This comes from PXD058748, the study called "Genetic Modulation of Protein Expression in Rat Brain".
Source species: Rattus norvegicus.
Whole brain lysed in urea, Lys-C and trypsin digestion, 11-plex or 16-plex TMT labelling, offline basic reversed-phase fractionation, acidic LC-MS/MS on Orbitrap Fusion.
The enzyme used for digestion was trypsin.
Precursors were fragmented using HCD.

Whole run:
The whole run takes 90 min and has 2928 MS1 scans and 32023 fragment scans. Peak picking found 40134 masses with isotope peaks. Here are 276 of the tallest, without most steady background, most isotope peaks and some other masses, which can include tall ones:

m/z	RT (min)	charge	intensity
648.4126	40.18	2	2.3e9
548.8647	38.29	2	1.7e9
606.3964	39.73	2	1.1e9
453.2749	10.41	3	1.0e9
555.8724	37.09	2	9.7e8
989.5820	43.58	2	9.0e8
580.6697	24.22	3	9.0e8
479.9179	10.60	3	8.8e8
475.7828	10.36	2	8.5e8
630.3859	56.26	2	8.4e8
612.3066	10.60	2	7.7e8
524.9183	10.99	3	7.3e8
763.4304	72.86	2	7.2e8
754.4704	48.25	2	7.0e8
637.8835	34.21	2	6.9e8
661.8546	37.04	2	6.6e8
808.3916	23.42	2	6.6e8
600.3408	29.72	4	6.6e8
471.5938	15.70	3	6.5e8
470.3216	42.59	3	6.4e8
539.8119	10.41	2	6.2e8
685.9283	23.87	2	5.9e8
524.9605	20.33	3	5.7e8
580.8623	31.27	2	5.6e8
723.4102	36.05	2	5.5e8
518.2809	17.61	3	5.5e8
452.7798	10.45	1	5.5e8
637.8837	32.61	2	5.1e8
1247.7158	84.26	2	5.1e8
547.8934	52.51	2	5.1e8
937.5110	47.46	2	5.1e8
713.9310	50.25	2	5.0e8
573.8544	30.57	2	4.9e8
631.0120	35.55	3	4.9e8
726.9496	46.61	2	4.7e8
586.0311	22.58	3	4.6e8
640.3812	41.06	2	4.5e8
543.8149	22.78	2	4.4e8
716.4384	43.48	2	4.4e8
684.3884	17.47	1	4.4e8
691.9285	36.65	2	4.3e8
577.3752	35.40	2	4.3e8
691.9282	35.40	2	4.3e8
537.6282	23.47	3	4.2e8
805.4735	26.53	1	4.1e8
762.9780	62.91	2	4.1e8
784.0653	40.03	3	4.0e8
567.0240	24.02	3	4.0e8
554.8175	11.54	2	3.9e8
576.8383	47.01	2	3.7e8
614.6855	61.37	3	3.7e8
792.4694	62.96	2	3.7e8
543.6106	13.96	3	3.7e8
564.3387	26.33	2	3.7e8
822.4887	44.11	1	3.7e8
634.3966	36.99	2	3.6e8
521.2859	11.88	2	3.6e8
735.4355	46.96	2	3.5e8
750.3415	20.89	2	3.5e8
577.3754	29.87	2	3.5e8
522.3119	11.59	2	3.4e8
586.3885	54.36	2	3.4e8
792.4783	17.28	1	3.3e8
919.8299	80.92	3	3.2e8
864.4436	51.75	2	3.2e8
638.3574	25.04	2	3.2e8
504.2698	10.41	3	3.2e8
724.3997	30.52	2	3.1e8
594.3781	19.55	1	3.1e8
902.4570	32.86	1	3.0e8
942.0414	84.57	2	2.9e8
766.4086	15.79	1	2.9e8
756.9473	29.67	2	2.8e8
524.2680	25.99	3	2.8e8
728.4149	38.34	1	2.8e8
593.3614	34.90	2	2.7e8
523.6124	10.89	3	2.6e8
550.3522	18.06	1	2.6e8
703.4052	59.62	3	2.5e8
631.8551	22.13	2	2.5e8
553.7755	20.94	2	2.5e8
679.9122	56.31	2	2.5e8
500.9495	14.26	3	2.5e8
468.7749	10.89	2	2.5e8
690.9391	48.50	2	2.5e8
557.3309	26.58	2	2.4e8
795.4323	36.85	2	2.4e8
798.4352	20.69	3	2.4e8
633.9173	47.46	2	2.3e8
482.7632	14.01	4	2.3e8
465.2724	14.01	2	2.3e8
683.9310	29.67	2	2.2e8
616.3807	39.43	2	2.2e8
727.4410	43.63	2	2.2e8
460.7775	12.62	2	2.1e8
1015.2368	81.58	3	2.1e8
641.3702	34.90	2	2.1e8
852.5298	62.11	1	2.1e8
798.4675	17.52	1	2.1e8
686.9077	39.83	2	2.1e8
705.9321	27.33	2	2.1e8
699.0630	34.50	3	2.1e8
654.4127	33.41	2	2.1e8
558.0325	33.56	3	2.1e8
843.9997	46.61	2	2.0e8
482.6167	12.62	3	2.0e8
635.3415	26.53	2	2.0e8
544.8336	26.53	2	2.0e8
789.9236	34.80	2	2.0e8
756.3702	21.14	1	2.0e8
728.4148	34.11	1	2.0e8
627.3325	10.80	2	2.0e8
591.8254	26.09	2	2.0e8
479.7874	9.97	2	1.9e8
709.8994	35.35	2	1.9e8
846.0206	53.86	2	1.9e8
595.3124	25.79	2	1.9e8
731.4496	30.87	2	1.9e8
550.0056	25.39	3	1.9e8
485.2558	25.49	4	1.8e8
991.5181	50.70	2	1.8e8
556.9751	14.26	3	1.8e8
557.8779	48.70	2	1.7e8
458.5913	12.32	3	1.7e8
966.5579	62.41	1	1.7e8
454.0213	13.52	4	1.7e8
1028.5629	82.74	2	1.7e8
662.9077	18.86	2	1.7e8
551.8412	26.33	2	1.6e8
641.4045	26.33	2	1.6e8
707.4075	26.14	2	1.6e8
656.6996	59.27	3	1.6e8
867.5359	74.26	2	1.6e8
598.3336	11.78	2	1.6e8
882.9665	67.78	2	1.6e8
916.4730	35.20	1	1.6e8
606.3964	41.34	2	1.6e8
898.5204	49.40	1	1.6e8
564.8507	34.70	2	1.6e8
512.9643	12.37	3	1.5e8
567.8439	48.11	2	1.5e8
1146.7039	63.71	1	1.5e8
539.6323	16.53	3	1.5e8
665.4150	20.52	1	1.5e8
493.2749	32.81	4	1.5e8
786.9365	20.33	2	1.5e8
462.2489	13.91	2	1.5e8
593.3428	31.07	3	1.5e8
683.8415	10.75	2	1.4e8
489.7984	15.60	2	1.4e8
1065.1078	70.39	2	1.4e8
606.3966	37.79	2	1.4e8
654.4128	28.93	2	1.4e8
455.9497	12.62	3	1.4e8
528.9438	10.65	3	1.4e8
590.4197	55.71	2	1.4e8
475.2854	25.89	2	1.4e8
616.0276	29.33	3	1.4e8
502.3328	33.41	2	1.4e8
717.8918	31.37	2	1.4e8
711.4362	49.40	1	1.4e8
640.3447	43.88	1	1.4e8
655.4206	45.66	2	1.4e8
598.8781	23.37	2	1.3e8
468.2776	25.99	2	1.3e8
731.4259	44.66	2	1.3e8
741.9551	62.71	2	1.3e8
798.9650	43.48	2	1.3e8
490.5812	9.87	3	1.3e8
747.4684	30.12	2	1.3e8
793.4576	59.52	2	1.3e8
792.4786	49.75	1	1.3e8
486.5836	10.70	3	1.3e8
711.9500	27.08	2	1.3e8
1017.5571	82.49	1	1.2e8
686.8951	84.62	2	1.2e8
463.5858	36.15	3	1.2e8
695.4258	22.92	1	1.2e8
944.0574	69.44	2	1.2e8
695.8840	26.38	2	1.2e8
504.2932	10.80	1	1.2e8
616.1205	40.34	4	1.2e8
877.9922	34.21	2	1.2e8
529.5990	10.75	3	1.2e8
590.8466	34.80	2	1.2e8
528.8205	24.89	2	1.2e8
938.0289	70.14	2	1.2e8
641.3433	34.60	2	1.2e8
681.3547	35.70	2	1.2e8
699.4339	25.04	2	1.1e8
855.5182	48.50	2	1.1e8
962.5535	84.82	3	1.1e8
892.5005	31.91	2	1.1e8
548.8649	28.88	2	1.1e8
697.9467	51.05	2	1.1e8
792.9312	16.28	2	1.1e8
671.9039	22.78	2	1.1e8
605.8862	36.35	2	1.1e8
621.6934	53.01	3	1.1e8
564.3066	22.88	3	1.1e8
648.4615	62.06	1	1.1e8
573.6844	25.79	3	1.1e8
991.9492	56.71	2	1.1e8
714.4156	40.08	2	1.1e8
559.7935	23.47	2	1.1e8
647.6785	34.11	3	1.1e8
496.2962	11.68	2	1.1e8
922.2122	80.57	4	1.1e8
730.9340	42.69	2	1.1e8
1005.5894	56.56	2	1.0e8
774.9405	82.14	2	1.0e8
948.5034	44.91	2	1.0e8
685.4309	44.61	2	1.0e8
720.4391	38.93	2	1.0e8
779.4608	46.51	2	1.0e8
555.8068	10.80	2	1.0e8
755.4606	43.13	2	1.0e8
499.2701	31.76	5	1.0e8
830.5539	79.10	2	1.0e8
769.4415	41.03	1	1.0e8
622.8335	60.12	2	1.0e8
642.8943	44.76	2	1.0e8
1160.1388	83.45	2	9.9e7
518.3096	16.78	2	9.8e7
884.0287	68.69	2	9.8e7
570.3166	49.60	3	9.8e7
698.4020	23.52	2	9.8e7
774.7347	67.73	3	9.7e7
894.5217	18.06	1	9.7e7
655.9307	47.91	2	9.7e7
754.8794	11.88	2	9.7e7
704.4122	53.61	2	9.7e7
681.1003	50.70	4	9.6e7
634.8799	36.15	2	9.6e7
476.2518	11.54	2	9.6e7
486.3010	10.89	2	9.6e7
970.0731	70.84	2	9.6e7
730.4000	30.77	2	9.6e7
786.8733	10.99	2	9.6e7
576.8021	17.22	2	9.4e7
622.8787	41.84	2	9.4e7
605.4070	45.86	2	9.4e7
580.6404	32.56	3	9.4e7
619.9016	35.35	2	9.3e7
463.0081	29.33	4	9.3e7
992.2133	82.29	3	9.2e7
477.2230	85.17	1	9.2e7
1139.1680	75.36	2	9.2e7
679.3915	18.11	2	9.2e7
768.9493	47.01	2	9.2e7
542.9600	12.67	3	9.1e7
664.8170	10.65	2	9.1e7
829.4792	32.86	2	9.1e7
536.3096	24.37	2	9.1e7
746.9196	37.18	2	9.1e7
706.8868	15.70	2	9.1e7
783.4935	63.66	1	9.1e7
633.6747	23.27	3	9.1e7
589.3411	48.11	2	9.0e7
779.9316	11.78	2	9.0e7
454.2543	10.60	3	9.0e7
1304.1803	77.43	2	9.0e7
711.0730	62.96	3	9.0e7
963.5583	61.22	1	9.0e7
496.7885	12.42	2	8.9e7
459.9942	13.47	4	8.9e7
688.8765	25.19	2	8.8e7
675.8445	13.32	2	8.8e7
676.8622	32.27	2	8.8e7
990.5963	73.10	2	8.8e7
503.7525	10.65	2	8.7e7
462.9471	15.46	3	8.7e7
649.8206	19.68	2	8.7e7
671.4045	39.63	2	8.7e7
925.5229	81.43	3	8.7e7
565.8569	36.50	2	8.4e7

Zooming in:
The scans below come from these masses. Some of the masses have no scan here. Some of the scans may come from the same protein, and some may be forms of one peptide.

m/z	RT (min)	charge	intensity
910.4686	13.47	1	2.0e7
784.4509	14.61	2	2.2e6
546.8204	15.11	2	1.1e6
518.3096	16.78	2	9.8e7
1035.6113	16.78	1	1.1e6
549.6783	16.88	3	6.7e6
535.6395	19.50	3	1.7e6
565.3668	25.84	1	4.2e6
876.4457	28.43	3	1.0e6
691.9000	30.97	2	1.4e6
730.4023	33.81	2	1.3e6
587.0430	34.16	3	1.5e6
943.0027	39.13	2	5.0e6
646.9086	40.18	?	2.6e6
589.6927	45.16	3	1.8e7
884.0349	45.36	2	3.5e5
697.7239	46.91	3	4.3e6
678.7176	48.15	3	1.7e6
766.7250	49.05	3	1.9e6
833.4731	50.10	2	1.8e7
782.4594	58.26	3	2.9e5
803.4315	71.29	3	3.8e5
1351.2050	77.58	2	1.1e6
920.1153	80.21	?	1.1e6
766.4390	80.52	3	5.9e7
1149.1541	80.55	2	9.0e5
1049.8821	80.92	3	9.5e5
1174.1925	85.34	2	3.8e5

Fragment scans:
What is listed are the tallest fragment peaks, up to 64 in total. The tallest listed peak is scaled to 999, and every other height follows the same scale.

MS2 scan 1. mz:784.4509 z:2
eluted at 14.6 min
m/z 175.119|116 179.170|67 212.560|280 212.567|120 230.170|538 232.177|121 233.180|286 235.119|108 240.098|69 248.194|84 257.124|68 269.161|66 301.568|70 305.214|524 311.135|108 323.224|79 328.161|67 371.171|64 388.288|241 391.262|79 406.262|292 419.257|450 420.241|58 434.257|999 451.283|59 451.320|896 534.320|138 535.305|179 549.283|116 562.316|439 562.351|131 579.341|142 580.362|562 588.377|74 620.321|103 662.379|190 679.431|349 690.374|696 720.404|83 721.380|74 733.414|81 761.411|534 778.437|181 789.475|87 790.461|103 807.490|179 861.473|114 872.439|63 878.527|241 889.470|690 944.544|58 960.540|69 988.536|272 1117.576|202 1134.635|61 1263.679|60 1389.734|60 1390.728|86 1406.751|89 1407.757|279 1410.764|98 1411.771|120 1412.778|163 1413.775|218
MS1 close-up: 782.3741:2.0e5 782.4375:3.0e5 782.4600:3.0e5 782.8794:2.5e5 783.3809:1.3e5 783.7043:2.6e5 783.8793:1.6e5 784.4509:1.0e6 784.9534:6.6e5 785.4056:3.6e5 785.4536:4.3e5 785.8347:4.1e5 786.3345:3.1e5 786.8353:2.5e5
Best candidate: (tmtpro)-EQQAQVEK(tmtpro) [99%]
Annotation: int QQ at 257.124, cleaved tag at 305.214, int QQA at 328.161, a1 at 406.262, b1 at 434.257, y1 at 451.320, a2 at 534.320, b2 at 562.316, y2-H2O at 562.351, y2 at 580.362, a3 at 662.379, y3 at 679.431, b3 at 690.374, a4 at 733.414, b4 at 761.411, y4-H2O at 789.475, y4-NH3 at 790.461, y4 at 807.490, a5 at 861.473, b5-NH3 at 872.439, y5 at 878.527, b5 at 889.470, a6 at 960.540, b6 at 988.536, b7 at 1117.576, y7 at 1134.635

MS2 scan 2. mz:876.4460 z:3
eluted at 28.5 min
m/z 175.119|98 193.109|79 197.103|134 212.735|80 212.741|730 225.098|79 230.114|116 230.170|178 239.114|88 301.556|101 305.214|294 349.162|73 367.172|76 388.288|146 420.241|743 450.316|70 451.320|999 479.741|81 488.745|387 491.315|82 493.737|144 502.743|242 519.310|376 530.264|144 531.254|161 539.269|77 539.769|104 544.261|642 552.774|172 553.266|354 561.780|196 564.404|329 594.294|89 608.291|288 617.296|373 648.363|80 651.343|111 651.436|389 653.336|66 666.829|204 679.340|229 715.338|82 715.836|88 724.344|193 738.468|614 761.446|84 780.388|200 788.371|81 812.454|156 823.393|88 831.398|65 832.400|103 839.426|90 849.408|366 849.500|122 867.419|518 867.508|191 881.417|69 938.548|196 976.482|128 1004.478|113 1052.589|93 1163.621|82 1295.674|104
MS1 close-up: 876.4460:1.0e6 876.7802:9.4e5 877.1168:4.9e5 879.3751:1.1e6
Best candidate: (tmtpro)-DVC(cam)TSHTQVDQNAESSLK(tmtpro) [99%]
Annotation: int SH-CO at 197.103, int SH at 225.098, int TQ at 230.114, int HT at 239.114, cleaved tag at 305.214, int HTQ-H2O at 349.162, int HTQ at 367.172, b1 at 420.241, y1 at 451.320, a2 at 491.315, b6-H2O^2 at 493.737, b6^2 at 502.743, b2 at 519.310, b7-H2O^2 at 544.261, b7^2 at 553.266, y2 at 564.404, b8-H2O^2 at 608.291, b8^2 at 617.296, a3 at 651.343, y3 at 651.436, b9^2 at 666.829, b3 at 679.340, b10-H2O^2 at 715.338, b10-NH3^2 at 715.836, b10^2 at 724.344, y4 at 738.468, b4 at 780.388, b11^2 at 788.371, a5 at 839.426, b5-H2O at 849.408, y5-H2O at 849.500, b5 at 867.419, y5 at 867.508, y6 at 938.548, a6 at 976.482, b6 at 1004.478, y7 at 1052.589, y8-NH3 at 1163.621, y9 at 1295.674

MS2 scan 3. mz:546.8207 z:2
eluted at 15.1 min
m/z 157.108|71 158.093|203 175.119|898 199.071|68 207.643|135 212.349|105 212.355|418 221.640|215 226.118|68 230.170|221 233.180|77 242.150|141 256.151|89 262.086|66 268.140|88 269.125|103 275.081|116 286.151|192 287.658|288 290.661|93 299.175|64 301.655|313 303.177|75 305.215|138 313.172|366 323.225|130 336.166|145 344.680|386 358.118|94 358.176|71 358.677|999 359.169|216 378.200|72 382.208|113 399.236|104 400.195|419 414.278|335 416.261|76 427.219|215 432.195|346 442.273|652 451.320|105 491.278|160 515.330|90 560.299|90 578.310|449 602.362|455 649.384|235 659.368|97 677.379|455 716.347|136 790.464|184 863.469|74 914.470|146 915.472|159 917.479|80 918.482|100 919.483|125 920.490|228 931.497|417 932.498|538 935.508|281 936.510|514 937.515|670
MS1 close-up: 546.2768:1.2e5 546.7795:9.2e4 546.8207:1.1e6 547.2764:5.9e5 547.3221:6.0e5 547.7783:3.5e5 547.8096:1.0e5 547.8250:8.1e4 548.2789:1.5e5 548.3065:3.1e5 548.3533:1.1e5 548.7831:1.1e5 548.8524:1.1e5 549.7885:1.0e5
Best candidate: (tmtpro)-GESVLQR [98%]
Annotation: y1-H2O at 157.108, y1-NH3 at 158.093, y1 at 175.119, y2-NH3 at 286.151, y2 at 303.177, cleaved tag at 305.215, y3-NH3 at 399.236, y3 at 416.261, b2 at 491.278, y4 at 515.330, b3-H2O at 560.299, b3 at 578.310, y5 at 602.362, a4 at 649.384, b4-H2O at 659.368, b4 at 677.379, b5 at 790.464

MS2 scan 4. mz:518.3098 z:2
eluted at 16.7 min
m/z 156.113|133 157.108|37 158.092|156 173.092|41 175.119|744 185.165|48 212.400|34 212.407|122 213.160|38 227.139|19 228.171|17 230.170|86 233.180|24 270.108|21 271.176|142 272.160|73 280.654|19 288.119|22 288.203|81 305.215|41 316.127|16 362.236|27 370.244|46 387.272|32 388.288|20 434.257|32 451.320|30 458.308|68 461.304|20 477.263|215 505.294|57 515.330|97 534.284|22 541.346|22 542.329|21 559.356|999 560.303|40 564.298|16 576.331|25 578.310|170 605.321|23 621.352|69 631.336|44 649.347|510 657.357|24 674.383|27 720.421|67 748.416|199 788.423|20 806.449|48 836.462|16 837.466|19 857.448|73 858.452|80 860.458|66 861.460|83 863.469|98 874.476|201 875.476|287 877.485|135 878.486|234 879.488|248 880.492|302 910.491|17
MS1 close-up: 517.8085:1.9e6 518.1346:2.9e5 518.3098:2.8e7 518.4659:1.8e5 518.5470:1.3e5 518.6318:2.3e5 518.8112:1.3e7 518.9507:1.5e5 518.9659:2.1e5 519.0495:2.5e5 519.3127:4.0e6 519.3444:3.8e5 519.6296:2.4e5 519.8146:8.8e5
Best candidate: (tmtpro)-GDTAVLR [99%]
Annotation: y1-H2O at 157.108, y1-NH3 at 158.092, int TA at 173.092, y1 at 175.119, int VL-CO at 185.165, int VL at 213.160, int DTA-H2O at 270.108, y2-NH3 at 271.176, int TAV at 272.160, int DTA at 288.119, y2 at 288.203, cleaved tag at 305.215, b1 at 362.236, y3-NH3 at 370.244, y3 at 387.272, y4 at 458.308, b2 at 477.263, y5-H2O at 541.346, y5-NH3 at 542.329, y5 at 559.356, b3-H2O at 560.303, b3 at 578.310, a4 at 621.352, b4-H2O at 631.336, b4 at 649.347, y6-NH3 at 657.357, y6 at 674.383, a5 at 720.421, b5 at 748.416

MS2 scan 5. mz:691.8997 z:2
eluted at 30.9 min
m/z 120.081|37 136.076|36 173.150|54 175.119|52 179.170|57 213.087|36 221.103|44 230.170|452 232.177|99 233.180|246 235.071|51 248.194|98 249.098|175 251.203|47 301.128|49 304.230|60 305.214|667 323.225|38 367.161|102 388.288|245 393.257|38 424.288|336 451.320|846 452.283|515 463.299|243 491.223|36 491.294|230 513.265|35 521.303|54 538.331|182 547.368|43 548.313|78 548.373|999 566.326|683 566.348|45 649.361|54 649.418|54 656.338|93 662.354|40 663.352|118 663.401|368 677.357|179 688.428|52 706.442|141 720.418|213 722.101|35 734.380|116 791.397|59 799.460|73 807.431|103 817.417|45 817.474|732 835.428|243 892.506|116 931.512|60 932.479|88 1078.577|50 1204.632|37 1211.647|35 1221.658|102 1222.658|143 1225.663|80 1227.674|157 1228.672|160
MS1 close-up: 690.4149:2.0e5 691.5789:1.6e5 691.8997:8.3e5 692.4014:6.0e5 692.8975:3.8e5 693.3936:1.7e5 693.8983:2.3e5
Best candidate: (tmtpro)-WGEGTPK(tmtpro) [99%]
Annotation: cleaved tag at 305.214, y1 at 451.320, a1 at 463.299, b1 at 491.294, b2 at 548.313, y2 at 548.373, a3 at 649.361, y3 at 649.418, b3 at 677.357, y4-H2O at 688.428, y4 at 706.442, b4 at 734.380, a5 at 807.431, b5-H2O at 817.417, y5-H2O at 817.474, b5 at 835.428, y6 at 892.506, b6 at 932.479

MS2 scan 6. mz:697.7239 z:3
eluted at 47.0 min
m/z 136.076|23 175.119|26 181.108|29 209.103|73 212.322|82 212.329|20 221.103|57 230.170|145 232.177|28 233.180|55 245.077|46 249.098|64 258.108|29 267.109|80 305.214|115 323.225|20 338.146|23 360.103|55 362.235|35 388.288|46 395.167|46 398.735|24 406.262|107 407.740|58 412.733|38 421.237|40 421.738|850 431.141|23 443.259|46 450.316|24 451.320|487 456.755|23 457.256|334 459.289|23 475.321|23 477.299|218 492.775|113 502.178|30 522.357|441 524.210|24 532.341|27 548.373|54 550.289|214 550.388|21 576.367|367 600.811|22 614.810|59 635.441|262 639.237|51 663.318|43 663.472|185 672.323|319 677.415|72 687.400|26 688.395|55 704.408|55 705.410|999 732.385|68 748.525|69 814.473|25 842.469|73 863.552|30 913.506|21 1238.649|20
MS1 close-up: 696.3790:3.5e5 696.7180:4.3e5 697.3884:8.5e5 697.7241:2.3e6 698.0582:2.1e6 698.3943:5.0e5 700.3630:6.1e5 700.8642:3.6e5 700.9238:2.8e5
Best candidate: (tmtpro)-TAVEHAADEDILAK(tmtpro) [99%]
Annotation: int HA-CO at 181.108, int HA at 209.103, int DE at 245.077, int EH-H2O at 249.098, int AAD at 258.108, int EH at 267.109, cleaved tag at 305.214, int EHA at 338.146, int DED at 360.103, int HAAD at 395.167, b1 at 406.262, b5-H2O^2 at 412.733, b5^2 at 421.738, int ADED at 431.141, y1 at 451.320, b6^2 at 457.256, b2-H2O at 459.289, b2 at 477.299, b7^2 at 492.775, y2 at 522.357, a3 at 548.373, b8^2 at 550.289, b3 at 576.367, b9^2 at 614.810, y3 at 635.441, b10-H2O^2 at 663.318, b10^2 at 672.323, a4 at 677.415, b4-H2O at 687.400, b4 at 705.410, y4 at 748.525, a5 at 814.473, b5 at 842.469, y5 at 863.552, b6 at 913.506

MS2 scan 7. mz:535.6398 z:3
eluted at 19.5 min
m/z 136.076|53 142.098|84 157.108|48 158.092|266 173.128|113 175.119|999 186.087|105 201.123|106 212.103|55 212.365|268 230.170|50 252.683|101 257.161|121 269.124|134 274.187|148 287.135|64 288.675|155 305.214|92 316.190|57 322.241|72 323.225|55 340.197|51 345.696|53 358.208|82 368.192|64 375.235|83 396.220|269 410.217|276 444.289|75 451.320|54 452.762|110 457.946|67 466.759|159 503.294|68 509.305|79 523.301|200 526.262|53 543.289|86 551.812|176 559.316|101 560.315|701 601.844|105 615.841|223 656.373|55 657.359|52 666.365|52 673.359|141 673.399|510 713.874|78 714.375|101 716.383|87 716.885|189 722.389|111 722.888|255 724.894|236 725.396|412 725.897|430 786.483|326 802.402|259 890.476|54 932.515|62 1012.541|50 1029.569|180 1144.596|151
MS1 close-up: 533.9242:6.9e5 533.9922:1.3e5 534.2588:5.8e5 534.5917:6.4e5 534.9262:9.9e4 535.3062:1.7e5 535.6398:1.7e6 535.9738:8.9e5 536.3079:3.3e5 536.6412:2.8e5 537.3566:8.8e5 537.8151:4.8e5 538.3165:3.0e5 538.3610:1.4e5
Best candidate: (tmtpro)-RDNELIGQTVR [99%]
Annotation: y1-H2O at 157.108, y1-NH3 at 158.092, int TV-CO at 173.128, y1 at 175.119, int GQ at 186.087, int TV at 201.123, y2-NH3 at 257.161, int GQT-H2O at 269.124, y2 at 274.187, int GQT at 287.135, b2^2 at 288.675, cleaved tag at 305.214, b3^2 at 345.696, y3-NH3 at 358.208, y3 at 375.235, b4^2 at 410.217, b5^2 at 466.759, y4 at 503.294, b6^2 at 523.301, y5-NH3 at 543.289, b7^2 at 551.812, b2-NH3 at 559.316, y5 at 560.315, b8^2 at 615.841, y6-NH3 at 656.373, b9-H2O^2 at 657.359, b9^2 at 666.365, b3-NH3 at 673.359, y6 at 673.399, y7 at 786.483, b4-NH3 at 802.402, b5 at 932.515, y9-NH3 at 1012.541, y9 at 1029.569, y10 at 1144.596

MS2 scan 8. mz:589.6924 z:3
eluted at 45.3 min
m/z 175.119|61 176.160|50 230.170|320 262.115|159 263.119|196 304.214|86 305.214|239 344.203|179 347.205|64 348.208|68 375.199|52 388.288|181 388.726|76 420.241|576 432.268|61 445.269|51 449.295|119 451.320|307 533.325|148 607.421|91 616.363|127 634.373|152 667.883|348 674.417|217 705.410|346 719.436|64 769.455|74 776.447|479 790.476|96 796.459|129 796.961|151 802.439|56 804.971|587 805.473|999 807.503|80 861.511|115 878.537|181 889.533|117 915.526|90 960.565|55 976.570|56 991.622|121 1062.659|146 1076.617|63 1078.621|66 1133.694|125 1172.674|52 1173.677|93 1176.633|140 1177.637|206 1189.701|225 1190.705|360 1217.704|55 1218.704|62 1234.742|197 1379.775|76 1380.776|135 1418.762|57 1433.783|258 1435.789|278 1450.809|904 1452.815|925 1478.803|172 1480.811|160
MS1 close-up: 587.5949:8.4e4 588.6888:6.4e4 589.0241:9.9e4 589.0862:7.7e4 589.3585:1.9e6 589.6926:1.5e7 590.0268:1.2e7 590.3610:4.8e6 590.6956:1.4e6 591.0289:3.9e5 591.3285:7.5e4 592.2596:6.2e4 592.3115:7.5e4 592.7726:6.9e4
Best candidate: (tmtpro)-DITAALAAERK(tmtpro) [99%]
Annotation: y2^2 at 304.214, cleaved tag at 305.214, b1 at 420.241, y1 at 451.320, b2 at 533.325, y2 at 607.421, b3-H2O at 616.363, b3 at 634.373, y10^2 at 674.417, b4 at 705.410, y3-NH3 at 719.436, b5 at 776.447, y4-NH3 at 790.476, y4 at 807.503, y5-NH3 at 861.511, y5 at 878.537, b6 at 889.533, b7 at 960.565, y6 at 991.622, y7 at 1062.659, y8 at 1133.694, y9 at 1234.742

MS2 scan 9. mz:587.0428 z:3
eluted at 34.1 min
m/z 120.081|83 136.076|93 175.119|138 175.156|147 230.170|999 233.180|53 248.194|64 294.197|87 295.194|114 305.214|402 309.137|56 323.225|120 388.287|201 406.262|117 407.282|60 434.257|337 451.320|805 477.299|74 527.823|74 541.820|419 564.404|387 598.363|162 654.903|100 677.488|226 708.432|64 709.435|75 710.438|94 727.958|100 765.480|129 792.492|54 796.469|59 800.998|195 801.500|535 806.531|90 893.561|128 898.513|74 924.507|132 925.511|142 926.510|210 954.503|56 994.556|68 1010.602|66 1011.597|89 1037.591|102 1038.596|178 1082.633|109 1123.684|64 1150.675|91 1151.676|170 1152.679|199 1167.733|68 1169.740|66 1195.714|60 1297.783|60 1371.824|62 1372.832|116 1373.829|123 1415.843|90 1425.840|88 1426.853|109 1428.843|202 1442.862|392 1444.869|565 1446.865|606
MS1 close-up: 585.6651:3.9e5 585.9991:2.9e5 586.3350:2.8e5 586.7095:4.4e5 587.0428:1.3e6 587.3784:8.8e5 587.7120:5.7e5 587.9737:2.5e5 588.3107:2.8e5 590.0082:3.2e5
Best candidate: (tmtpro)-EK(tmtpro)SEILK(tmtpro) [98%]
Annotation: cleaved tag at 305.214, a1 at 406.262, b1 at 434.257, y1 at 451.320, b3^2 at 477.299, b4^2 at 541.820, y2 at 564.404, b5^2 at 598.363, b6^2 at 654.903, y3 at 677.488, y4 at 806.531, y5 at 893.561, b4 at 1082.633, b5 at 1195.714

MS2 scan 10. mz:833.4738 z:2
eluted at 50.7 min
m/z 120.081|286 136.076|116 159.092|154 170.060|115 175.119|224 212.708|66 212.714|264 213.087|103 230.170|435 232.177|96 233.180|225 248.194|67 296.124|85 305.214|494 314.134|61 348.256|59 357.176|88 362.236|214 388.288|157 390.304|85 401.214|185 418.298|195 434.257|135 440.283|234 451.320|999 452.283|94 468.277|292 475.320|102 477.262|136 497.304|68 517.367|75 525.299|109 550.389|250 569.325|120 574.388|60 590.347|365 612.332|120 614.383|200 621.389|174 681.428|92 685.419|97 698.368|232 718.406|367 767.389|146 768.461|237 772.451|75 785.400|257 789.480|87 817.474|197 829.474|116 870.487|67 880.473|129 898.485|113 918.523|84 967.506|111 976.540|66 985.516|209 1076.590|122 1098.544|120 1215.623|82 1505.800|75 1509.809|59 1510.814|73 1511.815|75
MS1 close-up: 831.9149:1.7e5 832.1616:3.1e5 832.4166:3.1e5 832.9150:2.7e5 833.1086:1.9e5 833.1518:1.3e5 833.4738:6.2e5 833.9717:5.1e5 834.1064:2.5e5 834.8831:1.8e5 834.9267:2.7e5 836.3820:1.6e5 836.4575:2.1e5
Best candidate: (tmtpro)-YTESISMVK(tmtpro) [99%]
Annotation: imm. Y at 136.076, cleaved tag at 305.214, a1 at 440.283, y1 at 451.320, b1 at 468.277, y2 at 550.389, b2 at 569.325, y3 at 681.428, b3 at 698.368, b4-H2O at 767.389, y4 at 768.461, b4 at 785.400, a5 at 870.487, b5-H2O at 880.473, b5 at 898.485, b6-H2O at 967.506, b6 at 985.516, b7-H2O at 1098.544, b8 at 1215.623

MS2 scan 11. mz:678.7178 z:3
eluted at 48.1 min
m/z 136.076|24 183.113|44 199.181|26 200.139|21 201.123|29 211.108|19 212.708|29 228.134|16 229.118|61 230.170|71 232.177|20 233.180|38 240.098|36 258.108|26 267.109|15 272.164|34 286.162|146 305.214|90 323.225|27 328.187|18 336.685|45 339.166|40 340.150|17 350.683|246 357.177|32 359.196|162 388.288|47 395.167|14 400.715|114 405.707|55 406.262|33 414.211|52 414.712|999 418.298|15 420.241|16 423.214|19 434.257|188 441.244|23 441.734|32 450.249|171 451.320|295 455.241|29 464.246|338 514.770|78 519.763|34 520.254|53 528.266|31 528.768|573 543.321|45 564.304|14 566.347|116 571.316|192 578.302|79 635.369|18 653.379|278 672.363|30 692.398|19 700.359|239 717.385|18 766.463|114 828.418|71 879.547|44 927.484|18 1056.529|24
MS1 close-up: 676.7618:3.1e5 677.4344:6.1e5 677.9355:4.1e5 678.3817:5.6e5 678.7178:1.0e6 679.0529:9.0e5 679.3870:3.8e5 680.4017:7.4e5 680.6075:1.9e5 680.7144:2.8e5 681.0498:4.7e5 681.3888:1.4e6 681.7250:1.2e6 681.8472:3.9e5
Best candidate: (tmtpro)-EHEQVEVLLSDK(tmtpro) [99%]
Annotation: int LS-H2O at 183.113, int QV-CO at 200.139, int LS at 201.123, int VE-H2O at 211.108, int QV at 228.134, int VE at 229.118, int EQ-H2O at 240.098, int EQ at 258.108, int HE at 267.109, b2^2 at 286.162, cleaved tag at 305.214, int VEV at 328.187, int EQV-H2O at 339.166, b3^2 at 350.683, int EQV at 357.177, int HEQ at 395.167, b4-H2O^2 at 405.707, a1 at 406.262, b4^2 at 414.712, b1 at 434.257, y1 at 451.320, b5-H2O^2 at 455.241, b5^2 at 464.246, b6-H2O^2 at 519.763, b6-NH3^2 at 520.254, b6^2 at 528.768, a2 at 543.321, y2 at 566.347, b2 at 571.316, b7^2 at 578.302, y3-H2O at 635.369, y3 at 653.379, a3 at 672.363, b3 at 700.359, y4 at 766.463, b4 at 828.418, y5 at 879.547, b5 at 927.484, b6 at 1056.529

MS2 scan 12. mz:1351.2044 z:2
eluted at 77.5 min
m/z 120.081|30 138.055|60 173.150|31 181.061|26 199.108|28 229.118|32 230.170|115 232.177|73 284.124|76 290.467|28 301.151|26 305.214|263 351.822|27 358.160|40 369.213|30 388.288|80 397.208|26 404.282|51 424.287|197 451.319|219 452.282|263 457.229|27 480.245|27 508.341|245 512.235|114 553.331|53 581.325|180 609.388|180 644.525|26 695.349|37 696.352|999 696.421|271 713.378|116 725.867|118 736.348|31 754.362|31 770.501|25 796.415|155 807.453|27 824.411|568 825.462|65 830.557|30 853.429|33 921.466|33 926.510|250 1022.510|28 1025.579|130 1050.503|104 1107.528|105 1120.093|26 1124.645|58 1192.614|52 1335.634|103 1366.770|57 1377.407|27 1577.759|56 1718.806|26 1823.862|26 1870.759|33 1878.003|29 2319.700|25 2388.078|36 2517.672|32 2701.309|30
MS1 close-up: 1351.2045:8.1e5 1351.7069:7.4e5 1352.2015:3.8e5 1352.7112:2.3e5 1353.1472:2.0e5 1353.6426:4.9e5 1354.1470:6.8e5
Best candidate: (tmtpro)-FEDQPEGIDLEVVTESTGK(tmtpro) [99%]
Annotation: imm. F at 120.081, int ID at 229.118, int PEG at 284.124, cleaved tag at 305.214, int DLE at 358.160, int PEGI at 397.208, a1 at 424.287, y1 at 451.319, b1 at 452.282, int DLEV at 457.229, y2 at 508.341, int PEGID at 512.235, a2 at 553.331, b2 at 581.325, y3 at 609.388, b3 at 696.352, y4 at 696.421, a4 at 796.415, y5-H2O at 807.453, b4 at 824.411, y5 at 825.462, b5 at 921.466, y6 at 926.510, a6 at 1022.510, y7 at 1025.579, b6 at 1050.503, b7 at 1107.528, y8 at 1124.645, b9 at 1335.634, y10 at 1366.770, b11 at 1577.759, y15 at 1878.003

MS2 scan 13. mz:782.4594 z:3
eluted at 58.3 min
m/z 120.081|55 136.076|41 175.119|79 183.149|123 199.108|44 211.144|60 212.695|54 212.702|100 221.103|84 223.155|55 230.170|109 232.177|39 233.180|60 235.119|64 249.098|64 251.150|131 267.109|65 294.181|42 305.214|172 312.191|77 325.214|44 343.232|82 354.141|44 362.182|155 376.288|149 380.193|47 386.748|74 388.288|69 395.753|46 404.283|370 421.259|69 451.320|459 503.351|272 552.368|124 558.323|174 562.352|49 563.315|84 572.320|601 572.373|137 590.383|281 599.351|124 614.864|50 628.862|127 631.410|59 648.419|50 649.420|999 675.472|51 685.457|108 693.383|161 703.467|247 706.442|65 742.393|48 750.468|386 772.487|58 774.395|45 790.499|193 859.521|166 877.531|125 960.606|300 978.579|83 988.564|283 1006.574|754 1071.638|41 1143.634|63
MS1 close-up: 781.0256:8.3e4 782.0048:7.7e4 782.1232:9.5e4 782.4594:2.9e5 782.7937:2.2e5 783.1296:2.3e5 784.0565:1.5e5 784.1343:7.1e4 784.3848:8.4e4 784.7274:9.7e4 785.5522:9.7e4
Best candidate: (tmtpro)-VVSISSEHLEPITPTK(tmtpro) [99%]
Annotation: int PI-CO at 183.149, int TP at 199.108, int PI at 211.144, int HL-CO at 223.155, int EH-H2O at 249.098, int HL at 251.150, int EH at 267.109, int PIT-H2O at 294.181, cleaved tag at 305.214, int PIT at 312.191, y3^2 at 325.214, int SEH at 354.141, int EHL-H2O at 362.182, a1 at 376.288, int EHL at 380.193, b1 at 404.283, y1 at 451.320, b2 at 503.351, y2 at 552.368, b8-H2O^2 at 563.315, b8^2 at 572.320, b3-H2O at 572.373, b3 at 590.383, b9^2 at 628.862, y3-H2O at 631.410, y3 at 649.420, a4 at 675.472, b4-H2O at 685.457, b10^2 at 693.383, b4 at 703.467, y4 at 750.468, b5-H2O at 772.487, b5 at 790.499, b6-H2O at 859.521, b6 at 877.531, y6 at 960.606, a7 at 978.579, b7-H2O at 988.564, b7 at 1006.574, y7-H2O at 1071.638, b8 at 1143.634

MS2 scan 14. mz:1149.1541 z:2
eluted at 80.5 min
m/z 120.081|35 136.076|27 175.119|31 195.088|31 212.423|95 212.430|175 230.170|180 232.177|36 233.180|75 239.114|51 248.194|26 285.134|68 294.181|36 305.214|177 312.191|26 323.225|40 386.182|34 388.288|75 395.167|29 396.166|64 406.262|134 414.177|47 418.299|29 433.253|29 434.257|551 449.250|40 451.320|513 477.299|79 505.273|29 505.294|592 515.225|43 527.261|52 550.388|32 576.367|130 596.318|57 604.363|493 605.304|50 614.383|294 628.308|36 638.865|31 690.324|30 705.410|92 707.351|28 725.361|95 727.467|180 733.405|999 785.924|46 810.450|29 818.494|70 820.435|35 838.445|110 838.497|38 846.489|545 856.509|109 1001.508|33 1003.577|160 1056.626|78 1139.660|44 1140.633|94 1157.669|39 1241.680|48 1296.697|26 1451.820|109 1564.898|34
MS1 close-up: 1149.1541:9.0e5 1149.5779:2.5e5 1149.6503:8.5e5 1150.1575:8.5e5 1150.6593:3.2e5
Best candidate: (tmtpro)-EAVELPLTHFELYK(tmtpro) [99%]
Annotation: imm. F at 120.081, imm. Y at 136.076, int TH at 239.114, int HF at 285.134, int PLT-H2O at 294.181, cleaved tag at 305.214, int PLT at 312.191, int THF at 386.182, int HFE-H2O at 396.166, a1 at 406.262, int HFE at 414.177, b1 at 434.257, int PLTH at 449.250, y1 at 451.320, a2 at 477.299, b2 at 505.294, int THFE at 515.225, int HFEL at 527.261, a3 at 576.367, int PLTHF at 596.318, b3 at 604.363, y2 at 614.383, b9-H2O^2 at 638.865, a4 at 705.410, int PLTHFE at 725.361, y3 at 727.467, b4 at 733.405, b11^2 at 785.924, a5 at 818.494, y4-H2O at 838.497, b5 at 846.489, y4 at 856.509, y5 at 1003.577, b7 at 1056.626, b8-H2O at 1139.660, y6 at 1140.633, b8 at 1157.669, y7 at 1241.680, y9 at 1451.820, y10 at 1564.898

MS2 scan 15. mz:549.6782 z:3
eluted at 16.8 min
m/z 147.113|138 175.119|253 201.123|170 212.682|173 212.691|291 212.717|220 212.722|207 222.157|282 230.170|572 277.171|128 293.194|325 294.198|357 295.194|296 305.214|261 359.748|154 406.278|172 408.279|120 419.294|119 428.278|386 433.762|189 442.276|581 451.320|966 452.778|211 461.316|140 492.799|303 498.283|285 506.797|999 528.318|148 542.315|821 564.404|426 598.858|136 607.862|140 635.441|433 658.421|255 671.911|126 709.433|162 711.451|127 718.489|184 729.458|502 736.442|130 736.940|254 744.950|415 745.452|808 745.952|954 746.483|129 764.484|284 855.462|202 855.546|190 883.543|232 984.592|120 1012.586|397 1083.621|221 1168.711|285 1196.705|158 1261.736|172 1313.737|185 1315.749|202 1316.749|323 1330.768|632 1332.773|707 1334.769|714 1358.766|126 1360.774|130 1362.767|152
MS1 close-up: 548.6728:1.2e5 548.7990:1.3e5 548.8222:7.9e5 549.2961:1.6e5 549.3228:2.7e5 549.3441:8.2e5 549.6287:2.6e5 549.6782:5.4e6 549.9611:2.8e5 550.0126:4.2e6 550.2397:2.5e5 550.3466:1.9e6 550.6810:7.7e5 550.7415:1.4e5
Best candidate: (tmtpro)-RITAHEALK(tmtpro) [99%]
Annotation: cleaved tag at 305.214, b5-NH3^2 at 433.762, b5^2 at 442.276, y1 at 451.320, b1 at 461.316, b6-NH3^2 at 498.283, b6^2 at 506.797, b7^2 at 542.315, y2 at 564.404, b8^2 at 598.858, y3 at 635.441, b3-NH3 at 658.421, a4 at 718.489, b4-NH3 at 729.458, b4 at 746.483, y4 at 764.484, a5 at 855.546, b5 at 883.543, a6 at 984.592, b6 at 1012.586, b7 at 1083.621, y8-H2O at 1168.711, b8 at 1196.705

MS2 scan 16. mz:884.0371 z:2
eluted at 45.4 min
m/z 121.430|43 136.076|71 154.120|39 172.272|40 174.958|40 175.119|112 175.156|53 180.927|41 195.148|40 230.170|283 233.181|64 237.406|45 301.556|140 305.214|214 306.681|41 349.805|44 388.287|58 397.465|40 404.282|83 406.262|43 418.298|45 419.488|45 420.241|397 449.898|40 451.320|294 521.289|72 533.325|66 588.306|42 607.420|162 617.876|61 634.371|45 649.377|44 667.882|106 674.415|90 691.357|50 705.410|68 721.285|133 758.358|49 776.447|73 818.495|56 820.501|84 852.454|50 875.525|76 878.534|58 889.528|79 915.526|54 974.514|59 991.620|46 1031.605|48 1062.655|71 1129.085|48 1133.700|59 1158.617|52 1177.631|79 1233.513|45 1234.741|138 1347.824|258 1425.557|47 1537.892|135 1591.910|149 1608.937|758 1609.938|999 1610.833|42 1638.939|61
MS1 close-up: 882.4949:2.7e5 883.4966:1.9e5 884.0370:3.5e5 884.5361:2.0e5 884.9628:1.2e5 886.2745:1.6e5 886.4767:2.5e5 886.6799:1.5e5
Same neutral mass as scan 8, in a different charge state and at about the same time. Recurring here: that scan's y1, y2, y5, y6, y7, y8, y9 and y10^2.
Best candidate: (tmtpro)-DITAALAAERK(tmtpro) [99%]
Annotation: cleaved tag at 305.214, b1 at 420.241, y1 at 451.320, b2 at 533.325, y2 at 607.420, y9^2 at 617.876, b3 at 634.371, y10^2 at 674.415, b4 at 705.410, b5 at 776.447, p-NH3^2 at 875.525, y5 at 878.534, b6 at 889.528, y6 at 991.620, b8 at 1031.605, y7 at 1062.655, y8 at 1133.700, y9 at 1234.741, y10 at 1347.824

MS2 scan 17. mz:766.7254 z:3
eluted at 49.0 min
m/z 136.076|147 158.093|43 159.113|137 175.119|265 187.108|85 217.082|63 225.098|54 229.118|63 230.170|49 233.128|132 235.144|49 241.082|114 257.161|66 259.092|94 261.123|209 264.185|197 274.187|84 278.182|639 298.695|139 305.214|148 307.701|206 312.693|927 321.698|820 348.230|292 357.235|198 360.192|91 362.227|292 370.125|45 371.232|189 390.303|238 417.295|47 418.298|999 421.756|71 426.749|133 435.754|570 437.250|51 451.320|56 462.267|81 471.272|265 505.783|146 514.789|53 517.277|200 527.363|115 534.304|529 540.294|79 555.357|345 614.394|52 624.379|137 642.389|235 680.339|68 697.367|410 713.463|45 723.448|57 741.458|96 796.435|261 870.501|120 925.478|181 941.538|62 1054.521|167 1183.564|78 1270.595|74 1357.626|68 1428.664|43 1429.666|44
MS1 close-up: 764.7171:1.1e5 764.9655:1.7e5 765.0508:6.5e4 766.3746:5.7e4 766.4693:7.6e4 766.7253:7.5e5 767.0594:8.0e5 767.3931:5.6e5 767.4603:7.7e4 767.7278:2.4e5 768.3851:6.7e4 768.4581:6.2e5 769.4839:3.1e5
Best candidate: (tmtpro)-LHSVEASSEEEVYPYVR [99%]
Annotation: imm. Y at 136.076, y1-NH3 at 158.093, int SV-CO at 159.113, y1 at 175.119, int SV at 187.108, int SE at 217.082, int HS at 225.098, int VE at 229.118, int YP-CO at 233.128, int EE-H2O at 241.082, y2-NH3 at 257.161, int EE at 259.092, int YP at 261.123, y2 at 274.187, b2^2 at 278.182, cleaved tag at 305.214, b3-H2O^2 at 312.693, b3^2 at 321.698, int VYP at 360.192, b4-H2O^2 at 362.227, b4^2 at 371.232, a1 at 390.303, b1 at 418.298, b5-H2O^2 at 426.749, b5^2 at 435.754, y3 at 437.250, b6-H2O^2 at 462.267, b6^2 at 471.272, b7-H2O^2 at 505.783, b7^2 at 514.789, y4-NH3 at 517.277, a2 at 527.363, y4 at 534.304, b2 at 555.357, a3 at 614.394, b3-H2O at 624.379, b3 at 642.389, y5-NH3 at 680.339, y5 at 697.367, a4 at 713.463, b4-H2O at 723.448, b4 at 741.458, y6 at 796.435, b5 at 870.501, y7 at 925.478, b6 at 941.538, y8 at 1054.521, y9 at 1183.564, y10 at 1270.595, y11 at 1357.626, y12 at 1428.664, y12 isotope at 1429.666

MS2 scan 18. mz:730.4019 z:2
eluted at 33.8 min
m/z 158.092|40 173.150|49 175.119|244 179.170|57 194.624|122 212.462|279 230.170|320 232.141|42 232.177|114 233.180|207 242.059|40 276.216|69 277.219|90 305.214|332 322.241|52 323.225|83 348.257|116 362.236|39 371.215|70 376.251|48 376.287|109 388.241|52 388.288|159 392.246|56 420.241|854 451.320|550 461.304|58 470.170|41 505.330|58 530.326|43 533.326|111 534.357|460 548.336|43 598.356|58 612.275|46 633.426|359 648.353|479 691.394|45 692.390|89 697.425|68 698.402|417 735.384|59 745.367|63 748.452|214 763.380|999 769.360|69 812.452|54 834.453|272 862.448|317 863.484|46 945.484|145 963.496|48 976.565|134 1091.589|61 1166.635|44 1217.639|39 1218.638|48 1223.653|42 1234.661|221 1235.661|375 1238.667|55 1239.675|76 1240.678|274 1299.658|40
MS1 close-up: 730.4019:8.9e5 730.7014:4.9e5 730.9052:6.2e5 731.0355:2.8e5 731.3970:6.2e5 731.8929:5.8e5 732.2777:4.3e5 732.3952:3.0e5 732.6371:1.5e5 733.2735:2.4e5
Best candidate: (tmtpro)-DLDDVM(ox)K(tmtpro) [99%]
Annotation: cleaved tag at 305.214, a1 at 392.246, b1 at 420.241, y1 at 451.320, a2 at 505.330, b2 at 533.326, y2-CH4SO at 534.357, y2 at 598.356, y3-CH4SO at 633.426, b3 at 648.353, y3 at 697.425, p-CH4SO^2 at 698.402, a4 at 735.384, b4-H2O at 745.367, y4-CH4SO at 748.452, b4 at 763.380, y4 at 812.452, a5 at 834.453, b5 at 862.448, y5-CH4SO at 863.484, b6-CH4SO at 945.484, y6-CH4SO at 976.565

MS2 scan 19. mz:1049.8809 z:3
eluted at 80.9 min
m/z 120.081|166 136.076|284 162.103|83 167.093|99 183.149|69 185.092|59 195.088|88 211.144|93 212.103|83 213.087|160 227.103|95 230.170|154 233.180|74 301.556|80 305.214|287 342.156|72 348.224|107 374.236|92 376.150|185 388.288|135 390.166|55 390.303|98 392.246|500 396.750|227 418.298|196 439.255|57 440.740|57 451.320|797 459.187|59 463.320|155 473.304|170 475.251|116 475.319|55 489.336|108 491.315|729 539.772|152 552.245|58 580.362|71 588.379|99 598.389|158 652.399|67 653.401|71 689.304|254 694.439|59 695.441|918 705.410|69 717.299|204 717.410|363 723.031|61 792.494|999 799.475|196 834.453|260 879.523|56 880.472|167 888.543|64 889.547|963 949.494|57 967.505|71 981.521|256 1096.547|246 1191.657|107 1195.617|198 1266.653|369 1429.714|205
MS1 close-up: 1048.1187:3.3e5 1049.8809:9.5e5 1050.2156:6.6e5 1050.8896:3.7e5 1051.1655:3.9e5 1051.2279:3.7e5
Best candidate: (tmtpro)-SVPEYSEVAYPDYFGHIPPPFK(tmtpro) [99%]
Annotation: imm. F at 120.081, imm. Y at 136.076, int GH-CO at 167.093, int IP-CO at 183.149, int PD-CO at 185.092, int GH at 195.088, int IP at 211.144, int PD at 213.087, int PE at 227.103, cleaved tag at 305.214, int FGH at 342.156, y3^2 at 348.224, int YPD at 376.150, int PEY at 390.166, b1 at 392.246, y4^2 at 396.750, y1 at 451.320, a2 at 463.320, b2-H2O at 473.304, b2 at 491.315, y2 at 598.389, y3 at 695.441, int PDYFGH at 717.299, b4 at 717.410, y4 at 792.494, b5 at 880.472, y5 at 889.547, b6-H2O at 949.494, b6 at 967.505, b7 at 1096.547, b8 at 1195.617, b9 at 1266.653, b10 at 1429.714

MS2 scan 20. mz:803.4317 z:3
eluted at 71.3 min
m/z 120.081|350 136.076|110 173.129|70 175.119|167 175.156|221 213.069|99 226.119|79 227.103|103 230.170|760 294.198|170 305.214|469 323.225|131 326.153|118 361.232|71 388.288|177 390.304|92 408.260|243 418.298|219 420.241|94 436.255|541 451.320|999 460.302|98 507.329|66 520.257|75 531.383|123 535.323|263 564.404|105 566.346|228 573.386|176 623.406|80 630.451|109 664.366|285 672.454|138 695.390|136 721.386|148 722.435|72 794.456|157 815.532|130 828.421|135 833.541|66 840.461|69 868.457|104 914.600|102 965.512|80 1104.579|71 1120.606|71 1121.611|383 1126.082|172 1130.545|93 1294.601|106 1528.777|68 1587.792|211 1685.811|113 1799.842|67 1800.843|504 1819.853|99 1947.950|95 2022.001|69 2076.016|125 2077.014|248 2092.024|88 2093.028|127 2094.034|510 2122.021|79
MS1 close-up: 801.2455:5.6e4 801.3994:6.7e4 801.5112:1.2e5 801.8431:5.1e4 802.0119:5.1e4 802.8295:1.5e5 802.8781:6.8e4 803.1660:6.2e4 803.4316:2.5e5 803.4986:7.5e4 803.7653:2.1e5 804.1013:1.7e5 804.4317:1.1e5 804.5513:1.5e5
Best candidate: (tmtpro)-MVEGFFDRGASIVEDK(tmtpro) [99%]
Annotation: imm. F at 120.081, cleaved tag at 305.214, a1 at 408.260, b1 at 436.255, y1 at 451.320, a2 at 507.329, b2 at 535.323, y2 at 566.346, b3 at 664.366, y3 at 695.390, b4 at 721.386, y4 at 794.456, a5 at 840.461, b5 at 868.457, b7 at 1130.545

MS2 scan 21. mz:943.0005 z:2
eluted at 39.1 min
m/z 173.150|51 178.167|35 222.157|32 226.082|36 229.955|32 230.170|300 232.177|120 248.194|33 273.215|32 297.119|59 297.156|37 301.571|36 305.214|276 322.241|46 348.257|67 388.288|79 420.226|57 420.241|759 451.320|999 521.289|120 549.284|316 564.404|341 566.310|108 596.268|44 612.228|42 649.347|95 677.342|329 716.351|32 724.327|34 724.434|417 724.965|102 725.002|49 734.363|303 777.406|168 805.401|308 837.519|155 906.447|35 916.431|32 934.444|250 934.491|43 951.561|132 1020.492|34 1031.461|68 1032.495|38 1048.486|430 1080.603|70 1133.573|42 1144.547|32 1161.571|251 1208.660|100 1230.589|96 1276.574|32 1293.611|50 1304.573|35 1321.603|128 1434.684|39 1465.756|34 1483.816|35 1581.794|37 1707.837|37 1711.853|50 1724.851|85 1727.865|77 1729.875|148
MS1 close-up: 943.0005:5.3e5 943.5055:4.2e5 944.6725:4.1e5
Best candidate: (tmtpro)-DEQGAENLC(cam)IK(tmtpro) [99%]
Annotation: cleaved tag at 305.214, b1 at 420.241, y1 at 451.320, a2 at 521.289, b2 at 549.284, y2 at 564.404, a3 at 649.347, b3 at 677.342, b4-H2O at 716.351, y3 at 724.434, b4 at 734.363, a5 at 777.406, b5 at 805.401, y4 at 837.519, a6 at 906.447, b6-H2O at 916.431, b6 at 934.444, p-NH3^2 at 934.491, y5 at 951.561, a7 at 1020.492, b7-NH3 at 1031.461, b7 at 1048.486, y6 at 1080.603, a8 at 1133.573, b8-NH3 at 1144.547, b8 at 1161.571, y8 at 1208.660, a9 at 1293.611, b9-NH3 at 1304.573, b9 at 1321.603, b10 at 1434.684, y10 at 1465.756

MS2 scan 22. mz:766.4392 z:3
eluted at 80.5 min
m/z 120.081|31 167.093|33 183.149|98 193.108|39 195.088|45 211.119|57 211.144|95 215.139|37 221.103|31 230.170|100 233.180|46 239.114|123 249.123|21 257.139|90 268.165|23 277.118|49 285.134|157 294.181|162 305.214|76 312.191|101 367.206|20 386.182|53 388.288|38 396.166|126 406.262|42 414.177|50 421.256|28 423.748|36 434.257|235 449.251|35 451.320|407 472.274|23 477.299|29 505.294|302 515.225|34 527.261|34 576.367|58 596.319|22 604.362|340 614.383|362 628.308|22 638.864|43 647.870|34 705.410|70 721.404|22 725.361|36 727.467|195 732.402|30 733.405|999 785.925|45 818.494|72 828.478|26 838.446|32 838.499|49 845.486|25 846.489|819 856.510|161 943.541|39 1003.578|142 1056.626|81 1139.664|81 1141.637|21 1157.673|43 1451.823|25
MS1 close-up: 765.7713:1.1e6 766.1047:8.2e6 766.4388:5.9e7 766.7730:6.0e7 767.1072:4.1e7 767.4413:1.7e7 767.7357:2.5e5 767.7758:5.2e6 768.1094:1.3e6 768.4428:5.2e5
The same neutral mass as scan 14, in a different charge state and at about the same time. The peaks in common include scan 14's b8, b11^2, y1, y2, y3, y4, y5 and y9.
Best candidate: (tmtpro)-EAVELPLTHFELYK(tmtpro) [99%]
Annotation: imm. F at 120.081, int LP-CO at 183.149, int TH-CO at 211.119, int LP at 211.144, int LT at 215.139, int TH-H2O at 221.103, int TH at 239.114, int FE-CO at 249.123, int HF-CO at 257.139, int FE at 277.118, int HF at 285.134, int PLT-H2O at 294.181, cleaved tag at 305.214, int PLT at 312.191, int THF at 386.182, int HFE-H2O at 396.166, a1 at 406.262, int HFE at 414.177, b1 at 434.257, int PLTH at 449.251, y1 at 451.320, a2 at 477.299, b2 at 505.294, int THFE at 515.225, int HFEL at 527.261, a3 at 576.367, int PLTHF at 596.319, b3 at 604.362, y2 at 614.383, b9-H2O^2 at 638.864, b9^2 at 647.870, a4 at 705.410, b10^2 at 721.404, int PLTHFE at 725.361, y3 at 727.467, b4 at 733.405, b11^2 at 785.925, a5 at 818.494, b5-H2O at 828.478, y4-H2O at 838.499, b5 at 846.489, y4 at 856.510, b6 at 943.541, y5 at 1003.578, b7 at 1056.626, b8-H2O at 1139.664, b8 at 1157.673, y9 at 1451.823

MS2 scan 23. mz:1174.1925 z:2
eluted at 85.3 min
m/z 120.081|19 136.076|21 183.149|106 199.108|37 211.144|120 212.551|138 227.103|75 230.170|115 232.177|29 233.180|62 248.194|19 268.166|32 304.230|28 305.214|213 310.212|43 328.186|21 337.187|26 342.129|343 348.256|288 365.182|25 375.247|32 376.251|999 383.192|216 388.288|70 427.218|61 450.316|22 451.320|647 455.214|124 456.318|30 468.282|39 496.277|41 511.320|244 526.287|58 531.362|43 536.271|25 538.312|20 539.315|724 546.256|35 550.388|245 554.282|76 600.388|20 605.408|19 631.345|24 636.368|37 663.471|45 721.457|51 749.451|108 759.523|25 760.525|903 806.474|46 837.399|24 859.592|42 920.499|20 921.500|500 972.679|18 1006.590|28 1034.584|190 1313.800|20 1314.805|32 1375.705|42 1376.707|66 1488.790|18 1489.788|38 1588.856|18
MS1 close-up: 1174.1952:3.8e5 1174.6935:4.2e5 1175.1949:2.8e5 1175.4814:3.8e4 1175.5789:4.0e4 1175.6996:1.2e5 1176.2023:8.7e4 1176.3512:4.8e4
Best candidate: (tmtpro)-AYPLGDIPEDLVPLVK(tmtpro) [99%]
Annotation: imm. Y at 136.076, int PL-CO at 183.149, int PE-CO at 199.108, int PL at 211.144, int PE at 227.103, int PLG at 268.166, cleaved tag at 305.214, int LVP at 310.212, int DLV at 328.186, int PED at 342.129, a1 at 348.256, b1 at 376.251, int PLGD at 383.192, y1 at 451.320, int DIPE at 455.214, int PLGDI at 496.277, a2 at 511.320, b2 at 539.315, y2 at 550.388, int PEDLV at 554.282, b3 at 636.368, y3 at 663.471, a4 at 721.457, b4 at 749.451, y4 at 760.525, b5 at 806.474, y5 at 859.592, b6 at 921.500, y6 at 972.679, a7 at 1006.590, b7 at 1034.584, y9 at 1313.800, b10 at 1375.705, b10 isotope at 1376.707, b11 at 1488.790

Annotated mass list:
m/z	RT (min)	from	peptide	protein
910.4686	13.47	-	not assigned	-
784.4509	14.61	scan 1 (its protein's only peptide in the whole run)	(tmtpro)-EQQAQVEK(tmtpro)	Sf3b2 (rests on one peptide)
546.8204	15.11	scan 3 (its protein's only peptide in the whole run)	(tmtpro)-GESVLQR	Acap3 (rests on one peptide)
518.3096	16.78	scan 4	(tmtpro)-GDTAVLR	Negr1
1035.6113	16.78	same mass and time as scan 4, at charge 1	(tmtpro)-GDTAVLR	Negr1
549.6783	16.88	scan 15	(tmtpro)-RITAHEALK(tmtpro)	Camk2b
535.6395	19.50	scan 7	(tmtpro)-RDNELIGQTVR	Supt5h
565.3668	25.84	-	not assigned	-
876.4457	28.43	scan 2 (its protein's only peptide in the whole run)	(tmtpro)-DVC(cam)TSHTQVDQNAESSLK(tmtpro)	Tgs1 (rests on one peptide)
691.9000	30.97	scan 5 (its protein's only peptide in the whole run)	(tmtpro)-WGEGTPK(tmtpro)	Fndc3a (rests on one peptide)
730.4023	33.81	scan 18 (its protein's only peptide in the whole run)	(tmtpro)-DLDDVM(ox)K(tmtpro)	Lrrc4b (rests on one peptide)
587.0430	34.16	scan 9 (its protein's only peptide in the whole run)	(tmtpro)-EK(tmtpro)SEILK(tmtpro)	Nckap1 (rests on one peptide)
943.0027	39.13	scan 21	(tmtpro)-DEQGAENLC(cam)IK(tmtpro)	Pi4ka
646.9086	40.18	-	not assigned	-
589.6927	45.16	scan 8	(tmtpro)-DITAALAAERK(tmtpro)	Dnm1
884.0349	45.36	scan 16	(tmtpro)-DITAALAAERK(tmtpro)	Dnm1
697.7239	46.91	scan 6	(tmtpro)-TAVEHAADEDILAK(tmtpro)	Lrba
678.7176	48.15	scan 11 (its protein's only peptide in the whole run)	(tmtpro)-EHEQVEVLLSDK(tmtpro)	Edem3 (rests on one peptide)
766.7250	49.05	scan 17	(tmtpro)-LHSVEASSEEEVYPYVR	Vps8
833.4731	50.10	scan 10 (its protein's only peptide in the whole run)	(tmtpro)-YTESISMVK(tmtpro)	Neu1 (rests on one peptide)
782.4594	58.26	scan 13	(tmtpro)-VVSISSEHLEPITPTK(tmtpro)	Supt5h
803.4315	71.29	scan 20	(tmtpro)-MVEGFFDRGASIVEDK(tmtpro)	Glud1
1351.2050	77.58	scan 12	(tmtpro)-FEDQPEGIDLEVVTESTGK(tmtpro)	Supt5h
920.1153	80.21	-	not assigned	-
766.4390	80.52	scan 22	(tmtpro)-EAVELPLTHFELYK(tmtpro)	Psmc4
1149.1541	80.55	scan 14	(tmtpro)-EAVELPLTHFELYK(tmtpro)	Psmc4
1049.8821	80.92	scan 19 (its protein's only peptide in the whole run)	(tmtpro)-SVPEYSEVAYPDYFGHIPPPFK(tmtpro)	Agtpbp1 (rests on one peptide)
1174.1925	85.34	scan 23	(tmtpro)-AYPLGDIPEDLVPLVK(tmtpro)	Vps8

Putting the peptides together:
- Scans 7, 12 and 13: 3 peptides of Transcription elongation factor SPT5 (Supt5h, A0A1W2Q689). These scans cover residues 395-413, 696-706 and 1017-1032 of its 1083 residues.
- Scans 17 and 23: 2 peptides of VPS8 subunit of CORVET complex (Vps8, A0A8I5XWN5). These scans cover residues 735-750 and 760-776 of its 1431 residues.